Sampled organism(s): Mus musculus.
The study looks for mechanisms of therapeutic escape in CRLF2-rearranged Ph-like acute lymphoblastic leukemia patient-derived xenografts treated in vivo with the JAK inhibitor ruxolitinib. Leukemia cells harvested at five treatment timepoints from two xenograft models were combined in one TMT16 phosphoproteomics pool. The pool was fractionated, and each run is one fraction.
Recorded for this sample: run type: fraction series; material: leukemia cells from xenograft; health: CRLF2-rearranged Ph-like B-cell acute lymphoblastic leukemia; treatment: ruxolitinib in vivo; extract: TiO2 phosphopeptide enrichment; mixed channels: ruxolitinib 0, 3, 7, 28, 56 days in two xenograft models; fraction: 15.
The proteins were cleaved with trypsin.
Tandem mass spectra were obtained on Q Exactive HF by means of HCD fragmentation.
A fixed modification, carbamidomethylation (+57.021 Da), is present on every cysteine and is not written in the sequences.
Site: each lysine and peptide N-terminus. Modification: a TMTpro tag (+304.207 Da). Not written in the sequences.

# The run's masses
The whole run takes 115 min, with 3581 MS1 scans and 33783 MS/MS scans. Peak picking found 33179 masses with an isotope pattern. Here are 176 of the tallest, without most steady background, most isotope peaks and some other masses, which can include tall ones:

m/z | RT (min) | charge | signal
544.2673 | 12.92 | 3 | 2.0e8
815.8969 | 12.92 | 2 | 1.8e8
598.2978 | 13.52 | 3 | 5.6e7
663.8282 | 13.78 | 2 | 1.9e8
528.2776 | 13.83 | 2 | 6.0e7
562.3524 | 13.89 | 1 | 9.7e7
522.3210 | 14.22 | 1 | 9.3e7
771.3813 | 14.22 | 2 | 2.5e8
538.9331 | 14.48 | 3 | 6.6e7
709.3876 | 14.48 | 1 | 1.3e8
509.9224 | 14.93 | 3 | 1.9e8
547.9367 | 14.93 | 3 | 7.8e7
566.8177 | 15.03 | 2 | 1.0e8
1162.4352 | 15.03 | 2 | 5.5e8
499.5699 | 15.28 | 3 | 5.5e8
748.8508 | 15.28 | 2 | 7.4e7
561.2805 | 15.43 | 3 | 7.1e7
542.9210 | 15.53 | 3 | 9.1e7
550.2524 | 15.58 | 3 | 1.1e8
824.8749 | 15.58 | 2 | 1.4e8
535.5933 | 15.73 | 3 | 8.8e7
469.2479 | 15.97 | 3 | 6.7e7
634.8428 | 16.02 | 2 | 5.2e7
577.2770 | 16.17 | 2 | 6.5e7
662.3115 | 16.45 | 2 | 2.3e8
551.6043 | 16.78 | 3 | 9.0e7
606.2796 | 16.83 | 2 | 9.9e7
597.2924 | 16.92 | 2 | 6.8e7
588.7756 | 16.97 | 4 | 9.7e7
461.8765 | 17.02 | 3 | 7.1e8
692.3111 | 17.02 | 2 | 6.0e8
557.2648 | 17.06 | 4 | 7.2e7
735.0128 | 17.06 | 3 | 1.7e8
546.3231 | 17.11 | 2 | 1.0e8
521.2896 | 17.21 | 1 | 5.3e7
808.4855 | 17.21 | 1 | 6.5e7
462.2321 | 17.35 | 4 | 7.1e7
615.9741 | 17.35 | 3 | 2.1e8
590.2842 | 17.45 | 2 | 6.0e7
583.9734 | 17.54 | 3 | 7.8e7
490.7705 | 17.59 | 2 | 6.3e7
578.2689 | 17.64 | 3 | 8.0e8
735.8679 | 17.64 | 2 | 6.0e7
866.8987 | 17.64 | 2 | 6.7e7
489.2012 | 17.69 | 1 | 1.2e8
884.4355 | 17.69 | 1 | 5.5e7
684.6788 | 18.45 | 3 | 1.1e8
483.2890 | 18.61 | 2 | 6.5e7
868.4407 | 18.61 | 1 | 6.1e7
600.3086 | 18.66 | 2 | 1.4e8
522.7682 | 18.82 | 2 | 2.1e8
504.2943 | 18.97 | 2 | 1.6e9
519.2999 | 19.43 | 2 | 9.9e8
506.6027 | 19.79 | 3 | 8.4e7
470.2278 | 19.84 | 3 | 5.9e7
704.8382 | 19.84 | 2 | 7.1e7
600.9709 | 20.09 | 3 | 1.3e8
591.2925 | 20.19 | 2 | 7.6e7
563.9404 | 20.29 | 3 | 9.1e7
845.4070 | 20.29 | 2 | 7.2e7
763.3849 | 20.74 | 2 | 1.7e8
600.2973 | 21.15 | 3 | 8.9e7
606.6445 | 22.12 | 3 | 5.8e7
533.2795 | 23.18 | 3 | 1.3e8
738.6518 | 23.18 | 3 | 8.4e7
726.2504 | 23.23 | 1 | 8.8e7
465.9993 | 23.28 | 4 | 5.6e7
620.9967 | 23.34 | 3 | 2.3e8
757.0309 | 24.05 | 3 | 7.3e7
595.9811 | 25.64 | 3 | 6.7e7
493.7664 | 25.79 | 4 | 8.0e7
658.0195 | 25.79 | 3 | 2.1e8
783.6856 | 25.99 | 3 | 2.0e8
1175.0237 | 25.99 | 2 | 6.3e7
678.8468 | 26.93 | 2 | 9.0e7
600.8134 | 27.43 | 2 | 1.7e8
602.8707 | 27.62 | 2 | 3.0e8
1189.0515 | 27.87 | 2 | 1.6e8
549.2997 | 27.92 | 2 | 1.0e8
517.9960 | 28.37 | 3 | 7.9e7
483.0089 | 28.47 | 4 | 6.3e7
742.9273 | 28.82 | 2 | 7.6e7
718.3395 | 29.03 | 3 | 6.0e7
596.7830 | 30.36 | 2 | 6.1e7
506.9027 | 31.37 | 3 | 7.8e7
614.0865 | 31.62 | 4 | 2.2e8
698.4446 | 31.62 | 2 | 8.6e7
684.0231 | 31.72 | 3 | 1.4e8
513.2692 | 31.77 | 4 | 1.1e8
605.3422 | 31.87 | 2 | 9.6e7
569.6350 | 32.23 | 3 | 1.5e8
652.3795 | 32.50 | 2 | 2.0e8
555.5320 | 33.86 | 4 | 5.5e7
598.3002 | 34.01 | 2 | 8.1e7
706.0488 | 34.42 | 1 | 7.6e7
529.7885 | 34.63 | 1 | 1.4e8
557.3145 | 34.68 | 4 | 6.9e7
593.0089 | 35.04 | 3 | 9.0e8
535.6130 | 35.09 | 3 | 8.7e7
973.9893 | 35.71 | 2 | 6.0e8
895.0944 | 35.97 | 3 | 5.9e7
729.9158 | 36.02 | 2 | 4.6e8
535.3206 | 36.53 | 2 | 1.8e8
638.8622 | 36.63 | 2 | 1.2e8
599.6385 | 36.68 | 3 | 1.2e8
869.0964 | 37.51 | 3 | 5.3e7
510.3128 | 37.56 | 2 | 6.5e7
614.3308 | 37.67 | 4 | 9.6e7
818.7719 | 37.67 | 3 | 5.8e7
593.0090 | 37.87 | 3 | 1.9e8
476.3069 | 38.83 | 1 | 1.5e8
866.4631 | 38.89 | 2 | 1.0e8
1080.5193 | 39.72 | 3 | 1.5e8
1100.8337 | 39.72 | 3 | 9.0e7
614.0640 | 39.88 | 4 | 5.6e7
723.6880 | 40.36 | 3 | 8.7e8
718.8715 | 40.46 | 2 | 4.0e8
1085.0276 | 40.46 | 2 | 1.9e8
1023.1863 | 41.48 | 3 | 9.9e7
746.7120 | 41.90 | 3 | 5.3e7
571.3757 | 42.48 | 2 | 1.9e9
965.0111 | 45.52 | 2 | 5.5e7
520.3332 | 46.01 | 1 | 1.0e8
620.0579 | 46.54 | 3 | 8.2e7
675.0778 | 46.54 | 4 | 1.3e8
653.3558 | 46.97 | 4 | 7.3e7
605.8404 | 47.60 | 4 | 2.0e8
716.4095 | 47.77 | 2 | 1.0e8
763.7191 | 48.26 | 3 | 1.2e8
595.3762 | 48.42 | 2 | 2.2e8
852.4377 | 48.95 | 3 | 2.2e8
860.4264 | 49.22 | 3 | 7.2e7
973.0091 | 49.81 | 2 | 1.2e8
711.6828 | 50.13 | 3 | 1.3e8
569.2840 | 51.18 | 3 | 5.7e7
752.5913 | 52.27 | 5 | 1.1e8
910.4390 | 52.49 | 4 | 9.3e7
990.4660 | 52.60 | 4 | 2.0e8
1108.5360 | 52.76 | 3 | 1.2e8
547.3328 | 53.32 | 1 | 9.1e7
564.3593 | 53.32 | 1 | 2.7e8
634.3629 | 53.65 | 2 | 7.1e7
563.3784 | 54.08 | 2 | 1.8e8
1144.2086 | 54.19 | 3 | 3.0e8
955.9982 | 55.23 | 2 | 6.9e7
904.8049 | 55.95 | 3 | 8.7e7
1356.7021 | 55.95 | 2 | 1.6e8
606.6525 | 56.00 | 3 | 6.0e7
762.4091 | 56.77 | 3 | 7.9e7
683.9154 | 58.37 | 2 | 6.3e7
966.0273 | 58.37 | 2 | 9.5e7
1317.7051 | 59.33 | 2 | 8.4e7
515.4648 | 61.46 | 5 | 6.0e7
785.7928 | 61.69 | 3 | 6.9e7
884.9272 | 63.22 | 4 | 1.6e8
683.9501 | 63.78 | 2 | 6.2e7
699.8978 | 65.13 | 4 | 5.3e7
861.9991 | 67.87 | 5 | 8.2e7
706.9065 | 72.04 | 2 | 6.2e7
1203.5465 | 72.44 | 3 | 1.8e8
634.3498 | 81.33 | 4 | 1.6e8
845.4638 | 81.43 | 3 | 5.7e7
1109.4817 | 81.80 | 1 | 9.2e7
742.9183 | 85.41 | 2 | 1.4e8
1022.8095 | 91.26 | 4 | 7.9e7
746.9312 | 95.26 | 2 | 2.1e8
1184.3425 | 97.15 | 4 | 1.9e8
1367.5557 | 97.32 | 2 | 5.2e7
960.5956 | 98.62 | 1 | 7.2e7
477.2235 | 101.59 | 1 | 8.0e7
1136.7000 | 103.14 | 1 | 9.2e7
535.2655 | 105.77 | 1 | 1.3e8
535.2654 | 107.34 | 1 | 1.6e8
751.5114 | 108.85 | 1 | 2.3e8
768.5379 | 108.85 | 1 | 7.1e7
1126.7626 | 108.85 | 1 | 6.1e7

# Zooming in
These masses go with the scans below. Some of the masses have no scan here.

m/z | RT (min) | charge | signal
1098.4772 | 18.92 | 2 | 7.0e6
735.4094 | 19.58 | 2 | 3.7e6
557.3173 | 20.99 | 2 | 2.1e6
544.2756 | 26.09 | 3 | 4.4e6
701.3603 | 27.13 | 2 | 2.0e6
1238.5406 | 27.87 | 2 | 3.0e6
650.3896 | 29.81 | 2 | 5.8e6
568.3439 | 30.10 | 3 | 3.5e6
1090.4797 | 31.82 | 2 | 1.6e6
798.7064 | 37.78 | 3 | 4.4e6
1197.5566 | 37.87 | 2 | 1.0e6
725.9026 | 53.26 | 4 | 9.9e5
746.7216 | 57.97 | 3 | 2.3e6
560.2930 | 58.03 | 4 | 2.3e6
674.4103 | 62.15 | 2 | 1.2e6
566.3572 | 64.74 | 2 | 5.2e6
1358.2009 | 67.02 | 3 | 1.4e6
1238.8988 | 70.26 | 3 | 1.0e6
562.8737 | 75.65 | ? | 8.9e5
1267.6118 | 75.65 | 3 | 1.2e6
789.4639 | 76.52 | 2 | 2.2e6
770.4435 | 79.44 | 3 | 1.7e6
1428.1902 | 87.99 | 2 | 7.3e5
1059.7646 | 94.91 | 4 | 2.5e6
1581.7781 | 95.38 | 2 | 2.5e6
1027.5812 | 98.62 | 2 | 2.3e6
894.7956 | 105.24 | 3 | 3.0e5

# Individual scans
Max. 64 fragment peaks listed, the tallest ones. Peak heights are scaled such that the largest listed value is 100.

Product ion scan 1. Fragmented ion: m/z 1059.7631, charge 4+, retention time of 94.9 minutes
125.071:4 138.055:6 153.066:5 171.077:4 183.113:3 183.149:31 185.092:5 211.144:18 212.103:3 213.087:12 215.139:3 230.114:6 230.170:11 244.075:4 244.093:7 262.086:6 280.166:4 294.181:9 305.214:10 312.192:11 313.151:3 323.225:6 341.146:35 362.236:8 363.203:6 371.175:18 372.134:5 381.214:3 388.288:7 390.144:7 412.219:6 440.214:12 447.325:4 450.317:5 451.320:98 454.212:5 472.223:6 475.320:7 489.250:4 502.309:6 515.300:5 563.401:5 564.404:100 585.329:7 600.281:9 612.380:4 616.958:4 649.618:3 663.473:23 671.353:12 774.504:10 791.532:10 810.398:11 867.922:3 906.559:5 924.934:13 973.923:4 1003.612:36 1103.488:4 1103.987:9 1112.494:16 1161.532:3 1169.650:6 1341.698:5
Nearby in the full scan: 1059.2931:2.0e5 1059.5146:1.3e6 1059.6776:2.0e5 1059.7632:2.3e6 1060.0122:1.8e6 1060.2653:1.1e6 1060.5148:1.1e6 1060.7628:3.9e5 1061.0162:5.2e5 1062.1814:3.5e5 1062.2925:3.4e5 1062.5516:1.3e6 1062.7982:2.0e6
Best candidate: GIHNFRAS(ph)GDYDNDCTNPITPLCTQPDQVIK selected as M+1
Estimated confidence: 0.99
Labelled peaks:
m/z 183.15: PI-CO internal
m/z 185.09: PD-CO internal
m/z 211.14: PI internal
m/z 212.10: NP internal
m/z 213.09: PD internal
m/z 215.14: IT internal
m/z 230.11: TQ internal
m/z 244.08: CT-H2O internal
m/z 244.09: DQ internal
m/z 262.09: CT internal
m/z 294.18: PIT-H2O internal
m/z 305.21: intact tag
m/z 312.19: PIT internal
m/z 313.15: TNP internal
m/z 341.15: QPD internal
m/z 362.24: b1
m/z 371.18: PLC internal
m/z 372.13: CTQ-H2O internal
m/z 390.14: CTQ internal
m/z 440.21: PDQV internal
m/z 447.33: a2
m/z 451.32: y1
m/z 472.22: TPLC internal
m/z 475.32: b2
m/z 502.31: y6++
m/z 515.30: b6++
m/z 564.40: y2
m/z 585.33: b8-H3PO4++
m/z 600.28: PLCTQ internal
m/z 612.38: b3
m/z 649.62: b14+++
m/z 663.47: y3
m/z 671.35: b10-H3PO4++
m/z 774.50: y4-NH3
m/z 791.53: y4
m/z 810.40: b12-H3PO4++
m/z 906.56: y5
m/z 924.93: b14-H3PO4++
m/z 973.92: b14++
m/z 1003.61: y6
m/z 1112.49: b17-H3PO4++
m/z 1169.65: b8-H3PO4
m/z 1341.70: b10-H3PO4

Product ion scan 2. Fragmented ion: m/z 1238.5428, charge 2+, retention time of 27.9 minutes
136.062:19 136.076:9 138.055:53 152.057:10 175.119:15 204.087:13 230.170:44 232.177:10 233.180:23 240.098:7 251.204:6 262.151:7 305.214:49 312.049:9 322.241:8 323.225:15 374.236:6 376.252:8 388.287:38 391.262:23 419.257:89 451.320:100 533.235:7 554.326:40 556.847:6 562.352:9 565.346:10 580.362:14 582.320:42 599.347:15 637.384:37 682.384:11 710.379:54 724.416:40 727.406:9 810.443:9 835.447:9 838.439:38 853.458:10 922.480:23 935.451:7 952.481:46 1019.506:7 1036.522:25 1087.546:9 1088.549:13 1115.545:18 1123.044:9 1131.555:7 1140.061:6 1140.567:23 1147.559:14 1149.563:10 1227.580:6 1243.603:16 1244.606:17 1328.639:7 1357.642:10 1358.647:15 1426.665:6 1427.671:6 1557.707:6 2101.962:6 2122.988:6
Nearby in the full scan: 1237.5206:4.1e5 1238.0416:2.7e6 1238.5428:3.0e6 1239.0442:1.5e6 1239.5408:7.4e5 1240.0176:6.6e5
Best candidate: no reliable match

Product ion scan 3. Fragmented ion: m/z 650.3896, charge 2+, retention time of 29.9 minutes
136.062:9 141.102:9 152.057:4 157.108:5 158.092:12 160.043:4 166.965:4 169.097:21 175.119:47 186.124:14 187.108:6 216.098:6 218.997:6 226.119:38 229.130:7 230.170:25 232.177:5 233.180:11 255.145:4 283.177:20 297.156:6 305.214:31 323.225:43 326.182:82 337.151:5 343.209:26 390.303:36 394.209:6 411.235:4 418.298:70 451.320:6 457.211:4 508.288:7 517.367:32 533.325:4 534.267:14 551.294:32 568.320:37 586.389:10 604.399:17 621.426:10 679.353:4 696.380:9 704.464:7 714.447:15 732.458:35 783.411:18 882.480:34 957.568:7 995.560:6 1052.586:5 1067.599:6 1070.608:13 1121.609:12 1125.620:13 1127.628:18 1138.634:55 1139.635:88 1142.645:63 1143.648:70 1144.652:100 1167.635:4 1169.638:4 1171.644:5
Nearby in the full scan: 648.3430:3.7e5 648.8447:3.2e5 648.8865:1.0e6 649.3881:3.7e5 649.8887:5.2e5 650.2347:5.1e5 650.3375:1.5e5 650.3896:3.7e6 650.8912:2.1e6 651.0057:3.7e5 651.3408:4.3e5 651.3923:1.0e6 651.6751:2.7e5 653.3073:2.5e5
Best candidate: IVSQPQPAR
Estimated confidence: 0.99
Labelled peaks:
m/z 157.11: y1-H2O
m/z 158.09: y1-NH3
m/z 175.12: y1
m/z 229.13: y2-NH3
m/z 297.16: QPA internal
m/z 305.21: intact tag
m/z 326.18: y3-NH3
m/z 343.21: y3
m/z 390.30: a1
m/z 394.21: PQPA internal
m/z 418.30: b1
m/z 517.37: b2
m/z 551.29: y5-NH3
m/z 568.32: y5
m/z 586.39: b3-H2O
m/z 604.40: b3
m/z 679.35: y6-NH3
m/z 696.38: y6
m/z 704.46: a4
m/z 714.45: b4-H2O
m/z 732.46: b4
m/z 783.41: y7
m/z 882.48: y8
m/z 957.57: b6

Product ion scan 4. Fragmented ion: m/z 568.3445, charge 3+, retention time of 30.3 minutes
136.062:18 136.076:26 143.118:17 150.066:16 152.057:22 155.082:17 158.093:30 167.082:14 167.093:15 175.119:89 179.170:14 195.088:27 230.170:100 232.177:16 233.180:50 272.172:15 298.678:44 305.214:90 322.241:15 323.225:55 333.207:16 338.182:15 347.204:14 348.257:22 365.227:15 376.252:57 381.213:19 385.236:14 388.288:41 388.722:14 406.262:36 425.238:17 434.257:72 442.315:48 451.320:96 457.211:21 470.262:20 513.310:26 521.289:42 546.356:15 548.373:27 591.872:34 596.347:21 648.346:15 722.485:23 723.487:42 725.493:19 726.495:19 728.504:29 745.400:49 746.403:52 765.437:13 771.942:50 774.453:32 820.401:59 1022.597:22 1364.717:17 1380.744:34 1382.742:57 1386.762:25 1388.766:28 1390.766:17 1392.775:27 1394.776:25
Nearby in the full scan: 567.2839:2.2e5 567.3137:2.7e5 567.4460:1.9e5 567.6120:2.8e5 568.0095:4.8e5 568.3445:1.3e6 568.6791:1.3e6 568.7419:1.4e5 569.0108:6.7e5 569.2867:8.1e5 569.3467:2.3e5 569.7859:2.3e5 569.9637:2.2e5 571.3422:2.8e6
Best candidate: ESPSDKK
Estimated confidence: 0.90
Labelled peaks:
m/z 305.21: intact tag
m/z 406.26: a1
m/z 434.26: b1
m/z 442.32: y2++
m/z 451.32: y1
m/z 521.29: b2
m/z 591.87: y5++
m/z 820.40: b5

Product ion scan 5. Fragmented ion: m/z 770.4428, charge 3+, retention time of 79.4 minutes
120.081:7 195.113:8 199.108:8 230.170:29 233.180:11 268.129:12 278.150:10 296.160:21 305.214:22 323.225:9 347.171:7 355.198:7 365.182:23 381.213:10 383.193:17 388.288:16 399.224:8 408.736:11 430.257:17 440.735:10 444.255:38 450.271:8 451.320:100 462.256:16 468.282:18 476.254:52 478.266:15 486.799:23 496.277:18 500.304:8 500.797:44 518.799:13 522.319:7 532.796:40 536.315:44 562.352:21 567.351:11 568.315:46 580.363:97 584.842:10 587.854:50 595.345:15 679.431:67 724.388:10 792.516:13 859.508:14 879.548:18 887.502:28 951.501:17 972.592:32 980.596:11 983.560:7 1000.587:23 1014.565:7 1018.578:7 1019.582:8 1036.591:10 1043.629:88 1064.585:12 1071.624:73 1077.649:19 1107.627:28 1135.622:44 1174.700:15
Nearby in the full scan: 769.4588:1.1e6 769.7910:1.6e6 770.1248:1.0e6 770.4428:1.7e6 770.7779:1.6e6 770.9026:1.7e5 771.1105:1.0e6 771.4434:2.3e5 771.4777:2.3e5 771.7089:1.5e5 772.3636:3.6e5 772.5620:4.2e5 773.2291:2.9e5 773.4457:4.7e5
Best candidate: RSM(ox)GGAAIAPPTSLVEK
Estimated confidence: 0.99
Labelled peaks:
m/z 195.11: PP internal
m/z 199.11: PT internal
m/z 278.15: PPT-H2O internal
m/z 296.16: PPT internal
m/z 305.21: intact tag
m/z 383.19: PPTS internal
m/z 399.22: PTSL internal
m/z 440.74: b6++
m/z 451.32: y1
m/z 476.25: b7++
m/z 496.28: PPTSL internal
m/z 532.80: b8++
m/z 562.35: y2-H2O
m/z 568.32: b9++
m/z 580.36: y2
m/z 587.85: y8++
m/z 595.35: PPTSLV internal
m/z 679.43: y3
m/z 792.52: y4
m/z 879.55: y5
m/z 887.50: b7-CH4SO
m/z 951.50: b7
m/z 980.60: y6
m/z 1000.59: b8-CH4SO
m/z 1036.59: a8
m/z 1064.59: b8
m/z 1071.62: b9-CH4SO
m/z 1077.65: y7
m/z 1107.63: a9
m/z 1135.62: b9
m/z 1174.70: y8

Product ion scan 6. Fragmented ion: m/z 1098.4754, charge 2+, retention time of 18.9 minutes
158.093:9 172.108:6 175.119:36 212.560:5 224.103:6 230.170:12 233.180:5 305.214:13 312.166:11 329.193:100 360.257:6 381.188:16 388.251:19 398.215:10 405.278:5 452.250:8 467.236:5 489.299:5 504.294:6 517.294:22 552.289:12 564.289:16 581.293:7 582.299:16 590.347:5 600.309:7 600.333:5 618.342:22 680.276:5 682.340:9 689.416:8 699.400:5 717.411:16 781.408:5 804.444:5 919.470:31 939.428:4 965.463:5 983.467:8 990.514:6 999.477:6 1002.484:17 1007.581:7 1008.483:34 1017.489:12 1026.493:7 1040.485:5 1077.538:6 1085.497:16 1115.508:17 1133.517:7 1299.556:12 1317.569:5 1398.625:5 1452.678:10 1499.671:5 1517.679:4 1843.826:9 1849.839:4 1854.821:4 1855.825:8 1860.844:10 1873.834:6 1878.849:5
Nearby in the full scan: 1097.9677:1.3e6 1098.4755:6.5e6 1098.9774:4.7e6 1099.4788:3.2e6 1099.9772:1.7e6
Best candidate: M(ox)ETVS(ph)N(deam)ASSSSNPSSPGR
Estimated confidence: 0.65
Labelled peaks:
m/z 158.09: y1-NH3
m/z 175.12: y1
m/z 305.21: intact tag
m/z 312.17: y3-NH3
m/z 329.19: y3
m/z 398.22: y4-H2O
m/z 452.25: b1
m/z 517.29: b2-CH4SO
m/z 581.29: b2
m/z 582.30: y6-H2O
m/z 600.31: y6
m/z 618.34: b3-CH4SO
m/z 682.34: b3
m/z 717.41: b4-CH4SO
m/z 781.41: b4
m/z 965.46: b6-H3PO4
m/z 1115.51: y12-H2O
m/z 1133.52: y12
m/z 1317.57: y14-H3PO4
m/z 1517.68: y16-H3PO4

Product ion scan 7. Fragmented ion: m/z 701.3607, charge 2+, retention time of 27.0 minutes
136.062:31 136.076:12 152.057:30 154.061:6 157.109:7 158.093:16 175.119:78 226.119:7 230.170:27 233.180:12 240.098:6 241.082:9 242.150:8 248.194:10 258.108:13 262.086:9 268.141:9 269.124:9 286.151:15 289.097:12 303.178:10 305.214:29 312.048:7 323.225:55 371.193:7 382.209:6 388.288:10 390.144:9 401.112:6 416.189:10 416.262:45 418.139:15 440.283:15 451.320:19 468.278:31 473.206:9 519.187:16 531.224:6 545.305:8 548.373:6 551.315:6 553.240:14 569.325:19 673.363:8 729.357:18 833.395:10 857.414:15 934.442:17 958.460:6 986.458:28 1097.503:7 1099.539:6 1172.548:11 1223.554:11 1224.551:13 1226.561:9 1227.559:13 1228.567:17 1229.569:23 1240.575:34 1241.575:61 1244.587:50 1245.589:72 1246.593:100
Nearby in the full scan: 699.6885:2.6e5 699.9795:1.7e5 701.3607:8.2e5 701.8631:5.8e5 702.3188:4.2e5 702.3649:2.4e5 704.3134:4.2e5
Best candidate: YTCQELQR
Estimated confidence: 0.99
Labelled peaks:
m/z 136.08: Imm-Y
m/z 157.11: y1-H2O
m/z 158.09: y1-NH3
m/z 175.12: y1
m/z 286.15: y2-NH3
m/z 303.18: y2
m/z 305.21: intact tag
m/z 371.19: QEL internal
m/z 390.14: TCQ internal
m/z 416.26: y3
m/z 418.14: CQE internal
m/z 440.28: a1
m/z 468.28: b1
m/z 519.19: TCQE internal
m/z 531.22: CQEL internal
m/z 545.31: y4
m/z 551.32: b2-H2O
m/z 569.33: b2
m/z 673.36: y5
m/z 729.36: b3
m/z 833.40: y6
m/z 857.41: b4
m/z 934.44: y7
m/z 958.46: a5
m/z 986.46: b5
m/z 1099.54: b6

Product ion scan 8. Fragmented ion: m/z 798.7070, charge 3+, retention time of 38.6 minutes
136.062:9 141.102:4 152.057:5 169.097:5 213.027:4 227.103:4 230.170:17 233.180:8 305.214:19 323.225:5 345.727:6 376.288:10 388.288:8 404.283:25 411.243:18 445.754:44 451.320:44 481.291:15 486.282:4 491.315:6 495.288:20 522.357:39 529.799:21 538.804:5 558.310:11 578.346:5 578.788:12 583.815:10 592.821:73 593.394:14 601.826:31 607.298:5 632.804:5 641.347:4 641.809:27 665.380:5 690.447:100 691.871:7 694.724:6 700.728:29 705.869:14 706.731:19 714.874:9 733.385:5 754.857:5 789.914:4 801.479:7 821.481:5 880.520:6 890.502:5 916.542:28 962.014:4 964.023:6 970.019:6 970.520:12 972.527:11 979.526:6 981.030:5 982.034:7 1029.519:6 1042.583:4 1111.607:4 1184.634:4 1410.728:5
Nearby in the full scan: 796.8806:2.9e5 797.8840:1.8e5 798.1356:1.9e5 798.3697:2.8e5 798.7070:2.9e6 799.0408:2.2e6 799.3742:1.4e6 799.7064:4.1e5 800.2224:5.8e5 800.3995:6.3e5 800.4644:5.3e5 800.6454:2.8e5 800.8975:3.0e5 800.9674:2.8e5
Best candidate: VSSSRS(ph)VS(ph)GS(ph)PEPAAK
Estimated confidence: 0.99
Labelled peaks:
m/z 141.10: PA-CO internal
m/z 169.10: PA internal
m/z 227.10: PE internal
m/z 305.21: intact tag
m/z 345.73: y4++
m/z 376.29: a1
m/z 404.28: b1
m/z 411.24: b5++
m/z 445.75: b6-H3PO4++
m/z 451.32: y1
m/z 491.32: b2
m/z 495.29: b7-H3PO4++
m/z 522.36: y2
m/z 578.35: b3
m/z 578.79: b8-H3PO4++
m/z 593.39: y3
m/z 607.30: b9-H3PO4++
m/z 665.38: b4
m/z 690.45: y4
m/z 801.48: y5-H2O
m/z 821.48: b5
m/z 890.50: b6-H3PO4
m/z 916.54: y6
m/z 1042.58: y8-H3PO4

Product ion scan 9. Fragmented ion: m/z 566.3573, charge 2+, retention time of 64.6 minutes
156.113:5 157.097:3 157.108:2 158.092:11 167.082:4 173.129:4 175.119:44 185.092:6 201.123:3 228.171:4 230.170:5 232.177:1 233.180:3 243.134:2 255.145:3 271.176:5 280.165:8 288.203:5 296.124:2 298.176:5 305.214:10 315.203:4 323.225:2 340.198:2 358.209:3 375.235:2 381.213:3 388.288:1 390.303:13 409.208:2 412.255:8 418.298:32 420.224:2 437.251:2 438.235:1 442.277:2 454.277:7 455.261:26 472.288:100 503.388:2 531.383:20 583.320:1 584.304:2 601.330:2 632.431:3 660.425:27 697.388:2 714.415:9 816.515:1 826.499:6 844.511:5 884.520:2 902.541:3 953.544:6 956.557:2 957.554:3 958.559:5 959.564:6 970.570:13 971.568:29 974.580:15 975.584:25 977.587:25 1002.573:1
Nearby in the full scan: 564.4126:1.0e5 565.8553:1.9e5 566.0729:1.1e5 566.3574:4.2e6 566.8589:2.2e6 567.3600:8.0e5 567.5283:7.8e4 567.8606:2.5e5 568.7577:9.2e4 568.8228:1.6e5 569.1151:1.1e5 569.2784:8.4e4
Best candidate: LLEPLSR
Estimated confidence: 0.65
Labelled peaks:
m/z 157.11: y1-H2O
m/z 158.09: y1-NH3
m/z 173.13: LS-CO internal
m/z 175.12: y1
m/z 201.12: LS internal
m/z 243.13: LE internal
m/z 280.17: PLS-H2O internal
m/z 298.18: PLS internal
m/z 305.21: intact tag
m/z 358.21: y3-NH3
m/z 375.24: y3
m/z 390.30: a1
m/z 418.30: b1
m/z 454.28: y4-H2O
m/z 455.26: y4-NH3
m/z 472.29: y4
m/z 503.39: a2
m/z 531.38: b2
m/z 583.32: y5-H2O
m/z 584.30: y5-NH3
m/z 601.33: y5
m/z 632.43: a3
m/z 660.43: b3
m/z 697.39: y6-NH3
m/z 714.42: y6

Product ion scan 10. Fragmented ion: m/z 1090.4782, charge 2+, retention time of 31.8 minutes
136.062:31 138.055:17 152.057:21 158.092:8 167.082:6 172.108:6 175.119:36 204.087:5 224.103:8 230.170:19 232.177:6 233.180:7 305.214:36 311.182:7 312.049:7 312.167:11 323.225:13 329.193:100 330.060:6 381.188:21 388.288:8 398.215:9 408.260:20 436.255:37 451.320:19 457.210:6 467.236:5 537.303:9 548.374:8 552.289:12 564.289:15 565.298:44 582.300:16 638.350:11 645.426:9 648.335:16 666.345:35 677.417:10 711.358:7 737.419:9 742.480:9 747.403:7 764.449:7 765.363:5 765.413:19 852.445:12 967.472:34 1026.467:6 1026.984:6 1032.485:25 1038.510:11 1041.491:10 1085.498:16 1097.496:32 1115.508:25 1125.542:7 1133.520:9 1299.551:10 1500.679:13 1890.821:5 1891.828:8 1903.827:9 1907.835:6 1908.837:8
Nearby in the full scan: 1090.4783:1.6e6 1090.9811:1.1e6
Best candidate: METVSN(deam)AS(ph)SSSNPSSPGR
Estimated confidence: 0.80
Labelled peaks:
m/z 158.09: y1-NH3
m/z 175.12: y1
m/z 305.21: intact tag
m/z 311.18: y3-H2O
m/z 312.17: y3-NH3
m/z 329.19: y3
m/z 398.22: y4-H2O
m/z 408.26: a1
m/z 436.26: b1
m/z 537.30: a2
m/z 565.30: b2
m/z 582.30: y6-H2O
m/z 638.35: a3
m/z 648.34: b3-H2O
m/z 666.35: b3
m/z 737.42: a4
m/z 747.40: b4-H2O
m/z 765.41: b4
m/z 852.45: b5
m/z 967.47: b6
m/z 1038.51: b7
m/z 1041.49: precursor-H3PO4++
m/z 1115.51: y12-H3PO4

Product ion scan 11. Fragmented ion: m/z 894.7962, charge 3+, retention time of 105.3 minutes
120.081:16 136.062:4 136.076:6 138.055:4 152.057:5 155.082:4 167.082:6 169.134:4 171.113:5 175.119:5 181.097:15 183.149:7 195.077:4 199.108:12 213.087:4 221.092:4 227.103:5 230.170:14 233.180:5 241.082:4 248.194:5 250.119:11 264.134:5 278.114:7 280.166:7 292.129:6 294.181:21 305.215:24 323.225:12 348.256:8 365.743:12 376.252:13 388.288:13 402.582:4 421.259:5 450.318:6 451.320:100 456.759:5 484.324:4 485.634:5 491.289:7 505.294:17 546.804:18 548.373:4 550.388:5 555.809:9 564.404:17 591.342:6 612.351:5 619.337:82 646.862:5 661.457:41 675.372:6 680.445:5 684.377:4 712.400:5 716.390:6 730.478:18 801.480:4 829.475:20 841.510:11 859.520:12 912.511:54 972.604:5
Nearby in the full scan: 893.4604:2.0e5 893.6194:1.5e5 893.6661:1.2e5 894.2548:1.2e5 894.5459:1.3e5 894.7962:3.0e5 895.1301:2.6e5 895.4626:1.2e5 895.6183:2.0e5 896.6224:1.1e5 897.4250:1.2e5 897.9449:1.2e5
Best candidate: AENPLT(ph)PTLSGFLES(ph)PLK
Estimated confidence: 0.98
Labelled peaks:
m/z 120.08: Imm-F
m/z 171.11: PT-CO internal
m/z 181.10: PT-H2O internal
m/z 199.11: PT internal
m/z 292.13: SGF internal
m/z 305.22: intact tag
m/z 348.26: a1
m/z 365.74: y4-H3PO4++
m/z 376.25: b1
m/z 451.32: y1
m/z 505.29: b2
m/z 564.40: y2
m/z 591.34: a3
m/z 619.34: b3
m/z 661.46: y3
m/z 716.39: b4
m/z 730.48: y4-H3PO4
m/z 801.48: a5
m/z 829.48: b5
m/z 859.52: y5-H3PO4
m/z 912.51: b6-H3PO4
m/z 972.60: y6-H3PO4

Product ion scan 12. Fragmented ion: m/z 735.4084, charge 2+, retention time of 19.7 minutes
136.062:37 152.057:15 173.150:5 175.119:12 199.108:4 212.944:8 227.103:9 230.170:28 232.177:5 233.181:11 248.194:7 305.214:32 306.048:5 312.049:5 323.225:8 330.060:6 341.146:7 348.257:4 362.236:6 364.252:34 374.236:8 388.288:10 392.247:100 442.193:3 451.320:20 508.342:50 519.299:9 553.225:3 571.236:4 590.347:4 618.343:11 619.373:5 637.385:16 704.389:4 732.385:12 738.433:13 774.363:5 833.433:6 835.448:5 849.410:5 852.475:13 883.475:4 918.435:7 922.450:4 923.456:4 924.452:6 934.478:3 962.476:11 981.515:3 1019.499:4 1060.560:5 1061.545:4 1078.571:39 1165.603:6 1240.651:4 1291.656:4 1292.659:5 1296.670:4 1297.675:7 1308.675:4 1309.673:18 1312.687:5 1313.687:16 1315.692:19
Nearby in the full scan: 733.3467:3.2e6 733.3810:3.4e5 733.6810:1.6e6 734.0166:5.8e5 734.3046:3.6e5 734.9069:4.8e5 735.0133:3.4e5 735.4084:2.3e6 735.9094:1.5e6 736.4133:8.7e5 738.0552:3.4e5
Best candidate: SPENTEGK
Estimated confidence: 0.99
Labelled peaks:
m/z 199.11: PE-CO internal
m/z 227.10: PE internal
m/z 305.21: intact tag
m/z 341.15: PEN internal
m/z 364.25: a1
m/z 392.25: b1
m/z 442.19: PENT internal
m/z 451.32: y1
m/z 508.34: y2
m/z 571.24: PENTE internal
m/z 590.35: a3
m/z 618.34: b3
m/z 619.37: y3-H2O
m/z 637.39: y3
m/z 704.39: a4
m/z 732.39: b4
m/z 738.43: y4
m/z 833.43: b5
m/z 835.45: y5-NH3
m/z 852.48: y5
m/z 934.48: a6
m/z 962.48: b6
m/z 981.52: y6
m/z 1019.50: b7
m/z 1060.56: y7-H2O
m/z 1061.55: y7-NH3
m/z 1078.57: y7

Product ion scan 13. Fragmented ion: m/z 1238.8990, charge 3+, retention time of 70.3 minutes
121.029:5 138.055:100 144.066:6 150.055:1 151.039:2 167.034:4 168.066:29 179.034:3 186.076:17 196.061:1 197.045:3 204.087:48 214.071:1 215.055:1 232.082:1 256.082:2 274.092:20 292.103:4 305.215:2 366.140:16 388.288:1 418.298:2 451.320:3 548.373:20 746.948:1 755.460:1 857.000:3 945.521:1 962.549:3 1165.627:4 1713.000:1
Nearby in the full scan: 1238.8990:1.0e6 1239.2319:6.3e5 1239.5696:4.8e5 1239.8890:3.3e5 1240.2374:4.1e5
Best candidate: LN(HexNAc4Hex5NeuAc2)LTTDPK
Estimated confidence: 0.90
Labelled peaks:
m/z 138.06: HexNAc fragment oxonium
m/z 144.07: HexNAc fragment oxonium
m/z 168.07: HexNAc-2H2O oxonium
m/z 186.08: HexNAc-H2O oxonium
m/z 204.09: HexNAc oxonium
m/z 274.09: NeuAc-H2O oxonium
m/z 292.10: NeuAc oxonium
m/z 305.22: intact tag
m/z 366.14: HexHexNAc oxonium
m/z 418.30: b1
m/z 451.32: y1
m/z 548.37: y2
m/z 755.46: Y0++
m/z 857.00: Y1++
m/z 945.52: b6-NH3
m/z 962.55: b6
m/z 1713.00: Y1

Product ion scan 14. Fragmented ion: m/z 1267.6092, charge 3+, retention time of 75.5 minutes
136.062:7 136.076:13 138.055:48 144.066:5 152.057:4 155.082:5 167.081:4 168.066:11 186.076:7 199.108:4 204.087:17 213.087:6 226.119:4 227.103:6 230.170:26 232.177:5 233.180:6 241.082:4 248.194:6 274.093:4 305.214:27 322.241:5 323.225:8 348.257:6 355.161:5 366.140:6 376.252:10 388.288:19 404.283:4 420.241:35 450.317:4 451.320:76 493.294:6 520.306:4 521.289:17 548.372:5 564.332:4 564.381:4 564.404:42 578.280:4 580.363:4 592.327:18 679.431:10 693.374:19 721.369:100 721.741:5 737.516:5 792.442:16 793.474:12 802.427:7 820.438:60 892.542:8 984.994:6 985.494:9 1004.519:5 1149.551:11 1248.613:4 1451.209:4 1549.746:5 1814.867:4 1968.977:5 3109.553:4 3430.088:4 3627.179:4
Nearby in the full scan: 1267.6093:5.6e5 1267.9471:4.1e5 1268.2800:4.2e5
Best candidate: DTAEVPSLPEQRPEDGNAASS(ph)GEGEVNDIK selected as M+1
Estimated confidence: 0.35
Other candidates: DTAEVPSLPEQRPEDGNAAS(ph)SGEGEVNDIK selected as M+1 (confidence 0.35); DTAEVPSLPEQRPEDGN(deam)AAS(ph)SGEGEVNDIK (confidence 0.20)
Labelled peaks for the leading candidate:
m/z 199.11: PE-CO internal
m/z 227.10: PE internal
m/z 305.21: intact tag
m/z 355.16: PEQ internal
m/z 420.24: b1
m/z 451.32: y1
m/z 493.29: a2
m/z 521.29: b2
m/z 564.33: a3
m/z 564.40: y2
m/z 592.33: b3
m/z 679.43: y3
m/z 693.37: a4
m/z 721.37: b4
m/z 792.44: a5
m/z 793.47: y4
m/z 802.43: b5-H2O
m/z 820.44: b5
m/z 892.54: y5
m/z 984.99: b15++
m/z 985.49: b15++ isotope
m/z 1004.52: b7
m/z 1968.98: b15

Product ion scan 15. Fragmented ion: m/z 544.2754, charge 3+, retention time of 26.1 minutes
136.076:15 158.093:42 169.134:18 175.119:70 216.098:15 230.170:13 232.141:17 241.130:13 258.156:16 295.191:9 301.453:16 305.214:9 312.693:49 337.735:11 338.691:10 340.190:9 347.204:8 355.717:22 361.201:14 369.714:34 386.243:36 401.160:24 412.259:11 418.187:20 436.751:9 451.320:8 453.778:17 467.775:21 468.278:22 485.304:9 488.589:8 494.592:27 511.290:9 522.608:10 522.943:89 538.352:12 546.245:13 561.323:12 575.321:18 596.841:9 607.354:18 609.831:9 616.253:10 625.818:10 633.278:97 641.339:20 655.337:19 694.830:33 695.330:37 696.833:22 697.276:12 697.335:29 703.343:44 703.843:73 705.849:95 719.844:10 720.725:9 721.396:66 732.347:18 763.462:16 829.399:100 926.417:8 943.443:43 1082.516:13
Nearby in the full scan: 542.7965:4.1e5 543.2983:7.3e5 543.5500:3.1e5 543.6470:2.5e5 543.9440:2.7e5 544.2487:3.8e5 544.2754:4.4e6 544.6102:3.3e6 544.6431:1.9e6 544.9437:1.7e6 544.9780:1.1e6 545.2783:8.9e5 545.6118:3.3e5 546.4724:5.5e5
Best candidate: YRNPVSQCM(ox)R
Estimated confidence: 0.99
Labelled peaks:
m/z 136.08: Imm-Y
m/z 158.09: y1-NH3
m/z 175.12: y1
m/z 258.16: y2-CH4SO
m/z 305.21: intact tag
m/z 312.69: b2++
m/z 361.20: b3-NH3++
m/z 369.71: b3++
m/z 418.19: y3-CH4SO
m/z 467.78: b5++
m/z 468.28: b1
m/z 511.29: b6++
m/z 522.94: precursor-CH4SO+++
m/z 546.25: y4-CH4SO
m/z 575.32: b7++
m/z 607.35: b2-NH3
m/z 633.28: y5-CH4SO
m/z 655.34: b8++
m/z 697.28: y5
m/z 719.84: b9-H2O++
m/z 721.40: b3-NH3
m/z 732.35: y6-CH4SO
m/z 829.40: y7-CH4SO
m/z 943.44: y8-CH4SO

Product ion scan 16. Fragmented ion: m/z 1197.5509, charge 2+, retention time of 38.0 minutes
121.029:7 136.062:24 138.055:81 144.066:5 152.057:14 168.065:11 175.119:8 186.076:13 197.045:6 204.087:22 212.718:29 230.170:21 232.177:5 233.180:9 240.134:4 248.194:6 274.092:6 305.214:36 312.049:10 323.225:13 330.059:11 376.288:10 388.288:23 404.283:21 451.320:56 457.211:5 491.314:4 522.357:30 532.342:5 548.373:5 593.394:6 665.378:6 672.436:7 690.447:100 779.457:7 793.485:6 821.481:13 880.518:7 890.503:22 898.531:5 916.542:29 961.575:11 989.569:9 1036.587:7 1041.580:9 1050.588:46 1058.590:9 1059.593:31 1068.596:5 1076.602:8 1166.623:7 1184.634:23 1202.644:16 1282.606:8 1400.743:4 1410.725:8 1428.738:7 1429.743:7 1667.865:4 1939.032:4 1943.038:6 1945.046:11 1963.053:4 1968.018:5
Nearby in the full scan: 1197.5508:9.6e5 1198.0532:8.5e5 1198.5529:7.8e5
Same neutral mass as scan 8, at another charge. The peaks in common include scan 8's b2, b4, b5, y1, y2, y3, y4 and y6.
Best candidate: VSSSRS(ph)VS(ph)GS(ph)PEPAAK
Estimated confidence: 0.75
Labelled peaks:
m/z 240.13: PAA internal
m/z 305.21: intact tag
m/z 376.29: a1
m/z 404.28: b1
m/z 451.32: y1
m/z 491.31: b2
m/z 522.36: y2
m/z 593.39: y3
m/z 665.38: b4
m/z 672.44: y4-H2O
m/z 690.45: y4
m/z 793.49: a5
m/z 821.48: b5
m/z 890.50: b6-H3PO4
m/z 898.53: y6-H2O
m/z 916.54: y6
m/z 989.57: b7-H3PO4

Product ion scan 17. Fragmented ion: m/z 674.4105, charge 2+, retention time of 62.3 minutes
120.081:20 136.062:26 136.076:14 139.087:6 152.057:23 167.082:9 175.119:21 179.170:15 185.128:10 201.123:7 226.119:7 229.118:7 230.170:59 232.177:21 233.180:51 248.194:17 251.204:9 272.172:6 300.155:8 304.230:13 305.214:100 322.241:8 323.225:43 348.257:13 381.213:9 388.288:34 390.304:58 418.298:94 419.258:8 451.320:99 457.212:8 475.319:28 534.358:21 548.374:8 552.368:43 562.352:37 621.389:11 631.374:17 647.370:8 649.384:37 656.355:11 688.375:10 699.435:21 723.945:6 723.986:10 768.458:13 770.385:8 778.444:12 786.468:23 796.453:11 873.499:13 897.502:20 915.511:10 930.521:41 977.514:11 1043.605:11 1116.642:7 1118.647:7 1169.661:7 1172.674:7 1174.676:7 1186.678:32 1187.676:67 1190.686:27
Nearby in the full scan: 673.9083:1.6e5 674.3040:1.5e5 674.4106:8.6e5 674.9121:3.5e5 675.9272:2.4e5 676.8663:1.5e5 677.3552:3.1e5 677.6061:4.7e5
Best candidate: LGSSFTK
Estimated confidence: 0.99
Labelled peaks:
m/z 120.08: Imm-F
m/z 305.21: intact tag
m/z 390.30: a1
m/z 418.30: b1
m/z 451.32: y1
m/z 475.32: b2
m/z 534.36: a3
m/z 552.37: y2
m/z 562.35: b3
m/z 621.39: a4
m/z 631.37: b4-H2O
m/z 649.38: b4
m/z 699.44: y3
m/z 768.46: y4-H2O
m/z 778.44: b5-H2O
m/z 786.47: y4
m/z 796.45: b5
m/z 873.50: y5
m/z 897.50: b6
m/z 930.52: y6

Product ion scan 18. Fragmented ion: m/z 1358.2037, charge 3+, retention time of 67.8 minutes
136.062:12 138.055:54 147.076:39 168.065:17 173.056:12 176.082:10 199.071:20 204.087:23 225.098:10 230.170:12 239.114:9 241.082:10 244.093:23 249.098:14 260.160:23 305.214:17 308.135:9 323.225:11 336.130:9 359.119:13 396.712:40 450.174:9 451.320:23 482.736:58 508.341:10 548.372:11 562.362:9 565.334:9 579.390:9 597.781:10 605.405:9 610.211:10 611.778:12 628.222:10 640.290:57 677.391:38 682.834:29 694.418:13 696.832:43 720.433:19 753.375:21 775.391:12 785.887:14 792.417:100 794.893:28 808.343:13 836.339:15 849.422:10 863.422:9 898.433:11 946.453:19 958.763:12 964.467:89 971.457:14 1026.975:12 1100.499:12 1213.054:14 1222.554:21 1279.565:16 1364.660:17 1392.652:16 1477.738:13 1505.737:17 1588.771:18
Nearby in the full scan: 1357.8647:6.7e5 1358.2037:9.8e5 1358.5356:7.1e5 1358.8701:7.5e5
Best candidate: unassigned

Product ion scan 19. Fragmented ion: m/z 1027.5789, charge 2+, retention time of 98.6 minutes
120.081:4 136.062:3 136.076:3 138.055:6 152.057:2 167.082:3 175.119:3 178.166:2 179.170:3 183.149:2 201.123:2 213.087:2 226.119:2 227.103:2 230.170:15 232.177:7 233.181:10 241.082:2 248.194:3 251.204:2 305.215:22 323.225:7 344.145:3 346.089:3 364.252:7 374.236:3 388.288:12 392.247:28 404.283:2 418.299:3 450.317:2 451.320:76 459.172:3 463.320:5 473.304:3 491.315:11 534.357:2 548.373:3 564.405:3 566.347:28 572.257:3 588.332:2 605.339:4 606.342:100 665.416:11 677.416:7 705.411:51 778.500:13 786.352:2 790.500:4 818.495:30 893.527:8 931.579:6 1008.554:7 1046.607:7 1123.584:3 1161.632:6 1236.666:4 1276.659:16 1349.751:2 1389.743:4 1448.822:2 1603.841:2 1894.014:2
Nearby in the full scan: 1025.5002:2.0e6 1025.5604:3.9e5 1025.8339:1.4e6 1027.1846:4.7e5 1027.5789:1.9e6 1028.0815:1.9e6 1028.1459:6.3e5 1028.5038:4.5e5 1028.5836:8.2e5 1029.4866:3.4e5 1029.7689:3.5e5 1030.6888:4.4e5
Best candidate: SVDVILDDDLVDK
Estimated confidence: 0.99
Labelled peaks:
m/z 305.22: intact tag
m/z 344.15: LDD internal
m/z 346.09: DDD internal
m/z 364.25: a1
m/z 392.25: b1
m/z 451.32: y1
m/z 459.17: LDDD internal
m/z 463.32: a2
m/z 473.30: b2-H2O
m/z 491.32: b2
m/z 566.35: y2
m/z 588.33: b3-H2O
m/z 606.34: b3
m/z 665.42: y3
m/z 677.42: a4
m/z 705.41: b4
m/z 778.50: y4
m/z 790.50: a5
m/z 818.50: b5
m/z 893.53: y5
m/z 931.58: b6
m/z 1008.55: y6
m/z 1046.61: b7
m/z 1123.58: y7
m/z 1161.63: b8
m/z 1236.67: y8
m/z 1276.66: b9
m/z 1349.75: y9
m/z 1389.74: b10
m/z 1448.82: y10
m/z 1603.84: b12

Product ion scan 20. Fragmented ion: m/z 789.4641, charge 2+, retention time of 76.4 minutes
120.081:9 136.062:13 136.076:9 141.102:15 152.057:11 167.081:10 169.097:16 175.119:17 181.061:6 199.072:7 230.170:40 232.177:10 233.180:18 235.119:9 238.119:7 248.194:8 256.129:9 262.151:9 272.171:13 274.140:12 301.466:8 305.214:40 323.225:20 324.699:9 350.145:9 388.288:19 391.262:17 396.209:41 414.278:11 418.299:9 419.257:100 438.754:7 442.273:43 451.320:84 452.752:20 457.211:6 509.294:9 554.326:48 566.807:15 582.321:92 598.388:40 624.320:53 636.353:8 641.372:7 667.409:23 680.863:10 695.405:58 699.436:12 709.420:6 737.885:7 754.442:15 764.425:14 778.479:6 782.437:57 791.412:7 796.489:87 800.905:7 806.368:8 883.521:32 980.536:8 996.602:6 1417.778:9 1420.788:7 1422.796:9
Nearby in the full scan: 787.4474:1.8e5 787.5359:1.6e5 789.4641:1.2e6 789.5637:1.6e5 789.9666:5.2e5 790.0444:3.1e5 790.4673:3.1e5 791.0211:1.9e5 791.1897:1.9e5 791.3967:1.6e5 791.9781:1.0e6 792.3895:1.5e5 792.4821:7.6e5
Best candidate: NYLSPTFK
Estimated confidence: 0.99
Labelled peaks:
m/z 120.08: Imm-F
m/z 136.08: Imm-Y
m/z 305.21: intact tag
m/z 391.26: a1
m/z 419.26: b1
m/z 451.32: y1
m/z 554.33: a2
m/z 582.32: b2
m/z 598.39: y2
m/z 667.41: a3
m/z 695.41: b3
m/z 699.44: y3
m/z 754.44: a4
m/z 764.43: b4-H2O
m/z 778.48: y4-H2O
m/z 782.44: b4
m/z 796.49: y4
m/z 883.52: y5
m/z 980.54: b6
m/z 996.60: y6

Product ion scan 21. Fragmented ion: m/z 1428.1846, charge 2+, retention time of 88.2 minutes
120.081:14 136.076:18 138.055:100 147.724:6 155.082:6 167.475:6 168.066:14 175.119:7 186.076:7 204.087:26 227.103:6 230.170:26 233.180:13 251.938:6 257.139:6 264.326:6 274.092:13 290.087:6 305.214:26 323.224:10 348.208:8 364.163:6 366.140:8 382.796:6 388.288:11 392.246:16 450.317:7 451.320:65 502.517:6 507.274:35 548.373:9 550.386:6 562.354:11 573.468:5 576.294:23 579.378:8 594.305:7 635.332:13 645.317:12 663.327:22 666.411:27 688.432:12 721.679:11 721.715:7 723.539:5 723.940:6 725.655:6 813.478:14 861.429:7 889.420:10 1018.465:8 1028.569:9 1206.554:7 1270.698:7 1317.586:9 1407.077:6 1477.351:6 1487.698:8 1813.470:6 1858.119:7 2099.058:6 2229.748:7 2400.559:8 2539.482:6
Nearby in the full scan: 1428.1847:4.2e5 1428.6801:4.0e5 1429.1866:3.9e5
Best candidate: SDSS(ph)PEENGQAVLENTFSQK
Estimated confidence: 0.95
Labelled peaks:
m/z 120.08: Imm-F
m/z 305.21: intact tag
m/z 392.25: b1
m/z 451.32: y1
m/z 507.27: b2
m/z 562.35: y2-NH3
m/z 576.29: b3-H2O
m/z 579.38: y2
m/z 594.31: b3
m/z 663.33: b4-H3PO4
m/z 666.41: y3
m/z 813.48: y4
m/z 889.42: b6-H3PO4
m/z 1018.47: b7-H3PO4
m/z 1028.57: y6
m/z 1270.70: y8
m/z 1317.59: b10-H3PO4
m/z 1487.70: b12-H3PO4

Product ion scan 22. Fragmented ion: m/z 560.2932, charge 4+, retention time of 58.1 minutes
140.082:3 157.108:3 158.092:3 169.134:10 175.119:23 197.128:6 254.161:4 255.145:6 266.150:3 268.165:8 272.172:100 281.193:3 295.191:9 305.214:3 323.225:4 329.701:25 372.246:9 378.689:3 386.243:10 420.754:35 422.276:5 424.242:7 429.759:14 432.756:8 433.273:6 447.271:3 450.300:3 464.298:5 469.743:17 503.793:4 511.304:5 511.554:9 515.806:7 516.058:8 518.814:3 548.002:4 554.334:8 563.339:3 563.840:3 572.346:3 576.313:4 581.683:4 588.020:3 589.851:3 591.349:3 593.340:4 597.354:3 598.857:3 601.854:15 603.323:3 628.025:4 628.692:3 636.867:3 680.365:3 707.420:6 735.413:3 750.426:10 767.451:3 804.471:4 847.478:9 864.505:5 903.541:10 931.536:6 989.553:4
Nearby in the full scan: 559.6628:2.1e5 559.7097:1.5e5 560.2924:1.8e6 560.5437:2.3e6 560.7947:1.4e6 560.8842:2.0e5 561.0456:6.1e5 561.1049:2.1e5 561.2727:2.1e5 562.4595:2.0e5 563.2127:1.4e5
Best candidate: QRS(ph)LS(ph)PVAAPPLREPR
Estimated confidence: 0.99
Labelled peaks:
m/z 157.11: y1-H2O
m/z 158.09: y1-NH3
m/z 169.13: PV-CO internal
m/z 175.12: y1
m/z 197.13: PV internal
m/z 254.16: y2-H2O
m/z 255.15: y2-NH3
m/z 266.15: APP internal
m/z 268.17: PVA internal
m/z 272.17: y2
m/z 295.19: b2++
m/z 305.21: intact tag
m/z 329.70: b3-H3PO4++
m/z 378.69: b3++
m/z 386.24: b4-H3PO4++
m/z 424.24: y7-NH3++
m/z 432.76: y7++
m/z 433.27: b1
m/z 464.30: PPLR internal
m/z 469.74: b5-H3PO4++
m/z 503.79: y9++
m/z 572.35: b2-NH3
m/z 593.34: y11-NH3++
m/z 601.85: y11++
m/z 603.32: b8-H3PO4++
m/z 750.43: y6-NH3
m/z 767.45: y6
m/z 847.48: y7-NH3
m/z 864.51: y7
m/z 989.55: y9-NH3

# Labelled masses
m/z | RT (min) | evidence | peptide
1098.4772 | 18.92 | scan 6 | M(ox)ETVS(ph)N(deam)ASSSSNPSSPGR (uncertain)
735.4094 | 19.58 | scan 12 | SPENTEGK
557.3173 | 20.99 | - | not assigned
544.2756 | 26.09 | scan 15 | YRNPVSQCM(ox)R
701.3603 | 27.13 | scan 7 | YTCQELQR
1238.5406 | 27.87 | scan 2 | not assigned
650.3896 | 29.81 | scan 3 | IVSQPQPAR
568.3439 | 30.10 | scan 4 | ESPSDKK
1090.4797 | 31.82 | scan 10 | METVSN(deam)AS(ph)SSSNPSSPGR (uncertain)
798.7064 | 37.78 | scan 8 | VSSSRS(ph)VS(ph)GS(ph)PEPAAK
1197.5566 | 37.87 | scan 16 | VSSSRS(ph)VS(ph)GS(ph)PEPAAK (uncertain)
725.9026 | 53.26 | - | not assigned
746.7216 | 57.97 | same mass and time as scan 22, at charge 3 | QRS(ph)LS(ph)PVAAPPLREPR
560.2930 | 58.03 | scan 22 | QRS(ph)LS(ph)PVAAPPLREPR
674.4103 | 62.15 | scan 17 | LGSSFTK
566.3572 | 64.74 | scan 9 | LLEPLSR (uncertain)
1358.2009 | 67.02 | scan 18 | not assigned
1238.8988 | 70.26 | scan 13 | LN(HexNAc4Hex5NeuAc2)LTTDPK
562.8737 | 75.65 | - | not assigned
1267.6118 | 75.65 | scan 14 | DTAEVPSLPEQRPEDGNAASS(ph)GEGEVNDIK selected as M+1 (modification uncertain)
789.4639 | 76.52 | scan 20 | NYLSPTFK
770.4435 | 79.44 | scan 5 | RSM(ox)GGAAIAPPTSLVEK
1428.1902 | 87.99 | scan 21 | SDSS(ph)PEENGQAVLENTFSQK
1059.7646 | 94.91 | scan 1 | GIHNFRAS(ph)GDYDNDCTNPITPLCTQPDQVIK selected as M+1
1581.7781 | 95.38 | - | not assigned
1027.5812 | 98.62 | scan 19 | SVDVILDDDLVDK
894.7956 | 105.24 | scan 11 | AENPLT(ph)PTLSGFLES(ph)PLK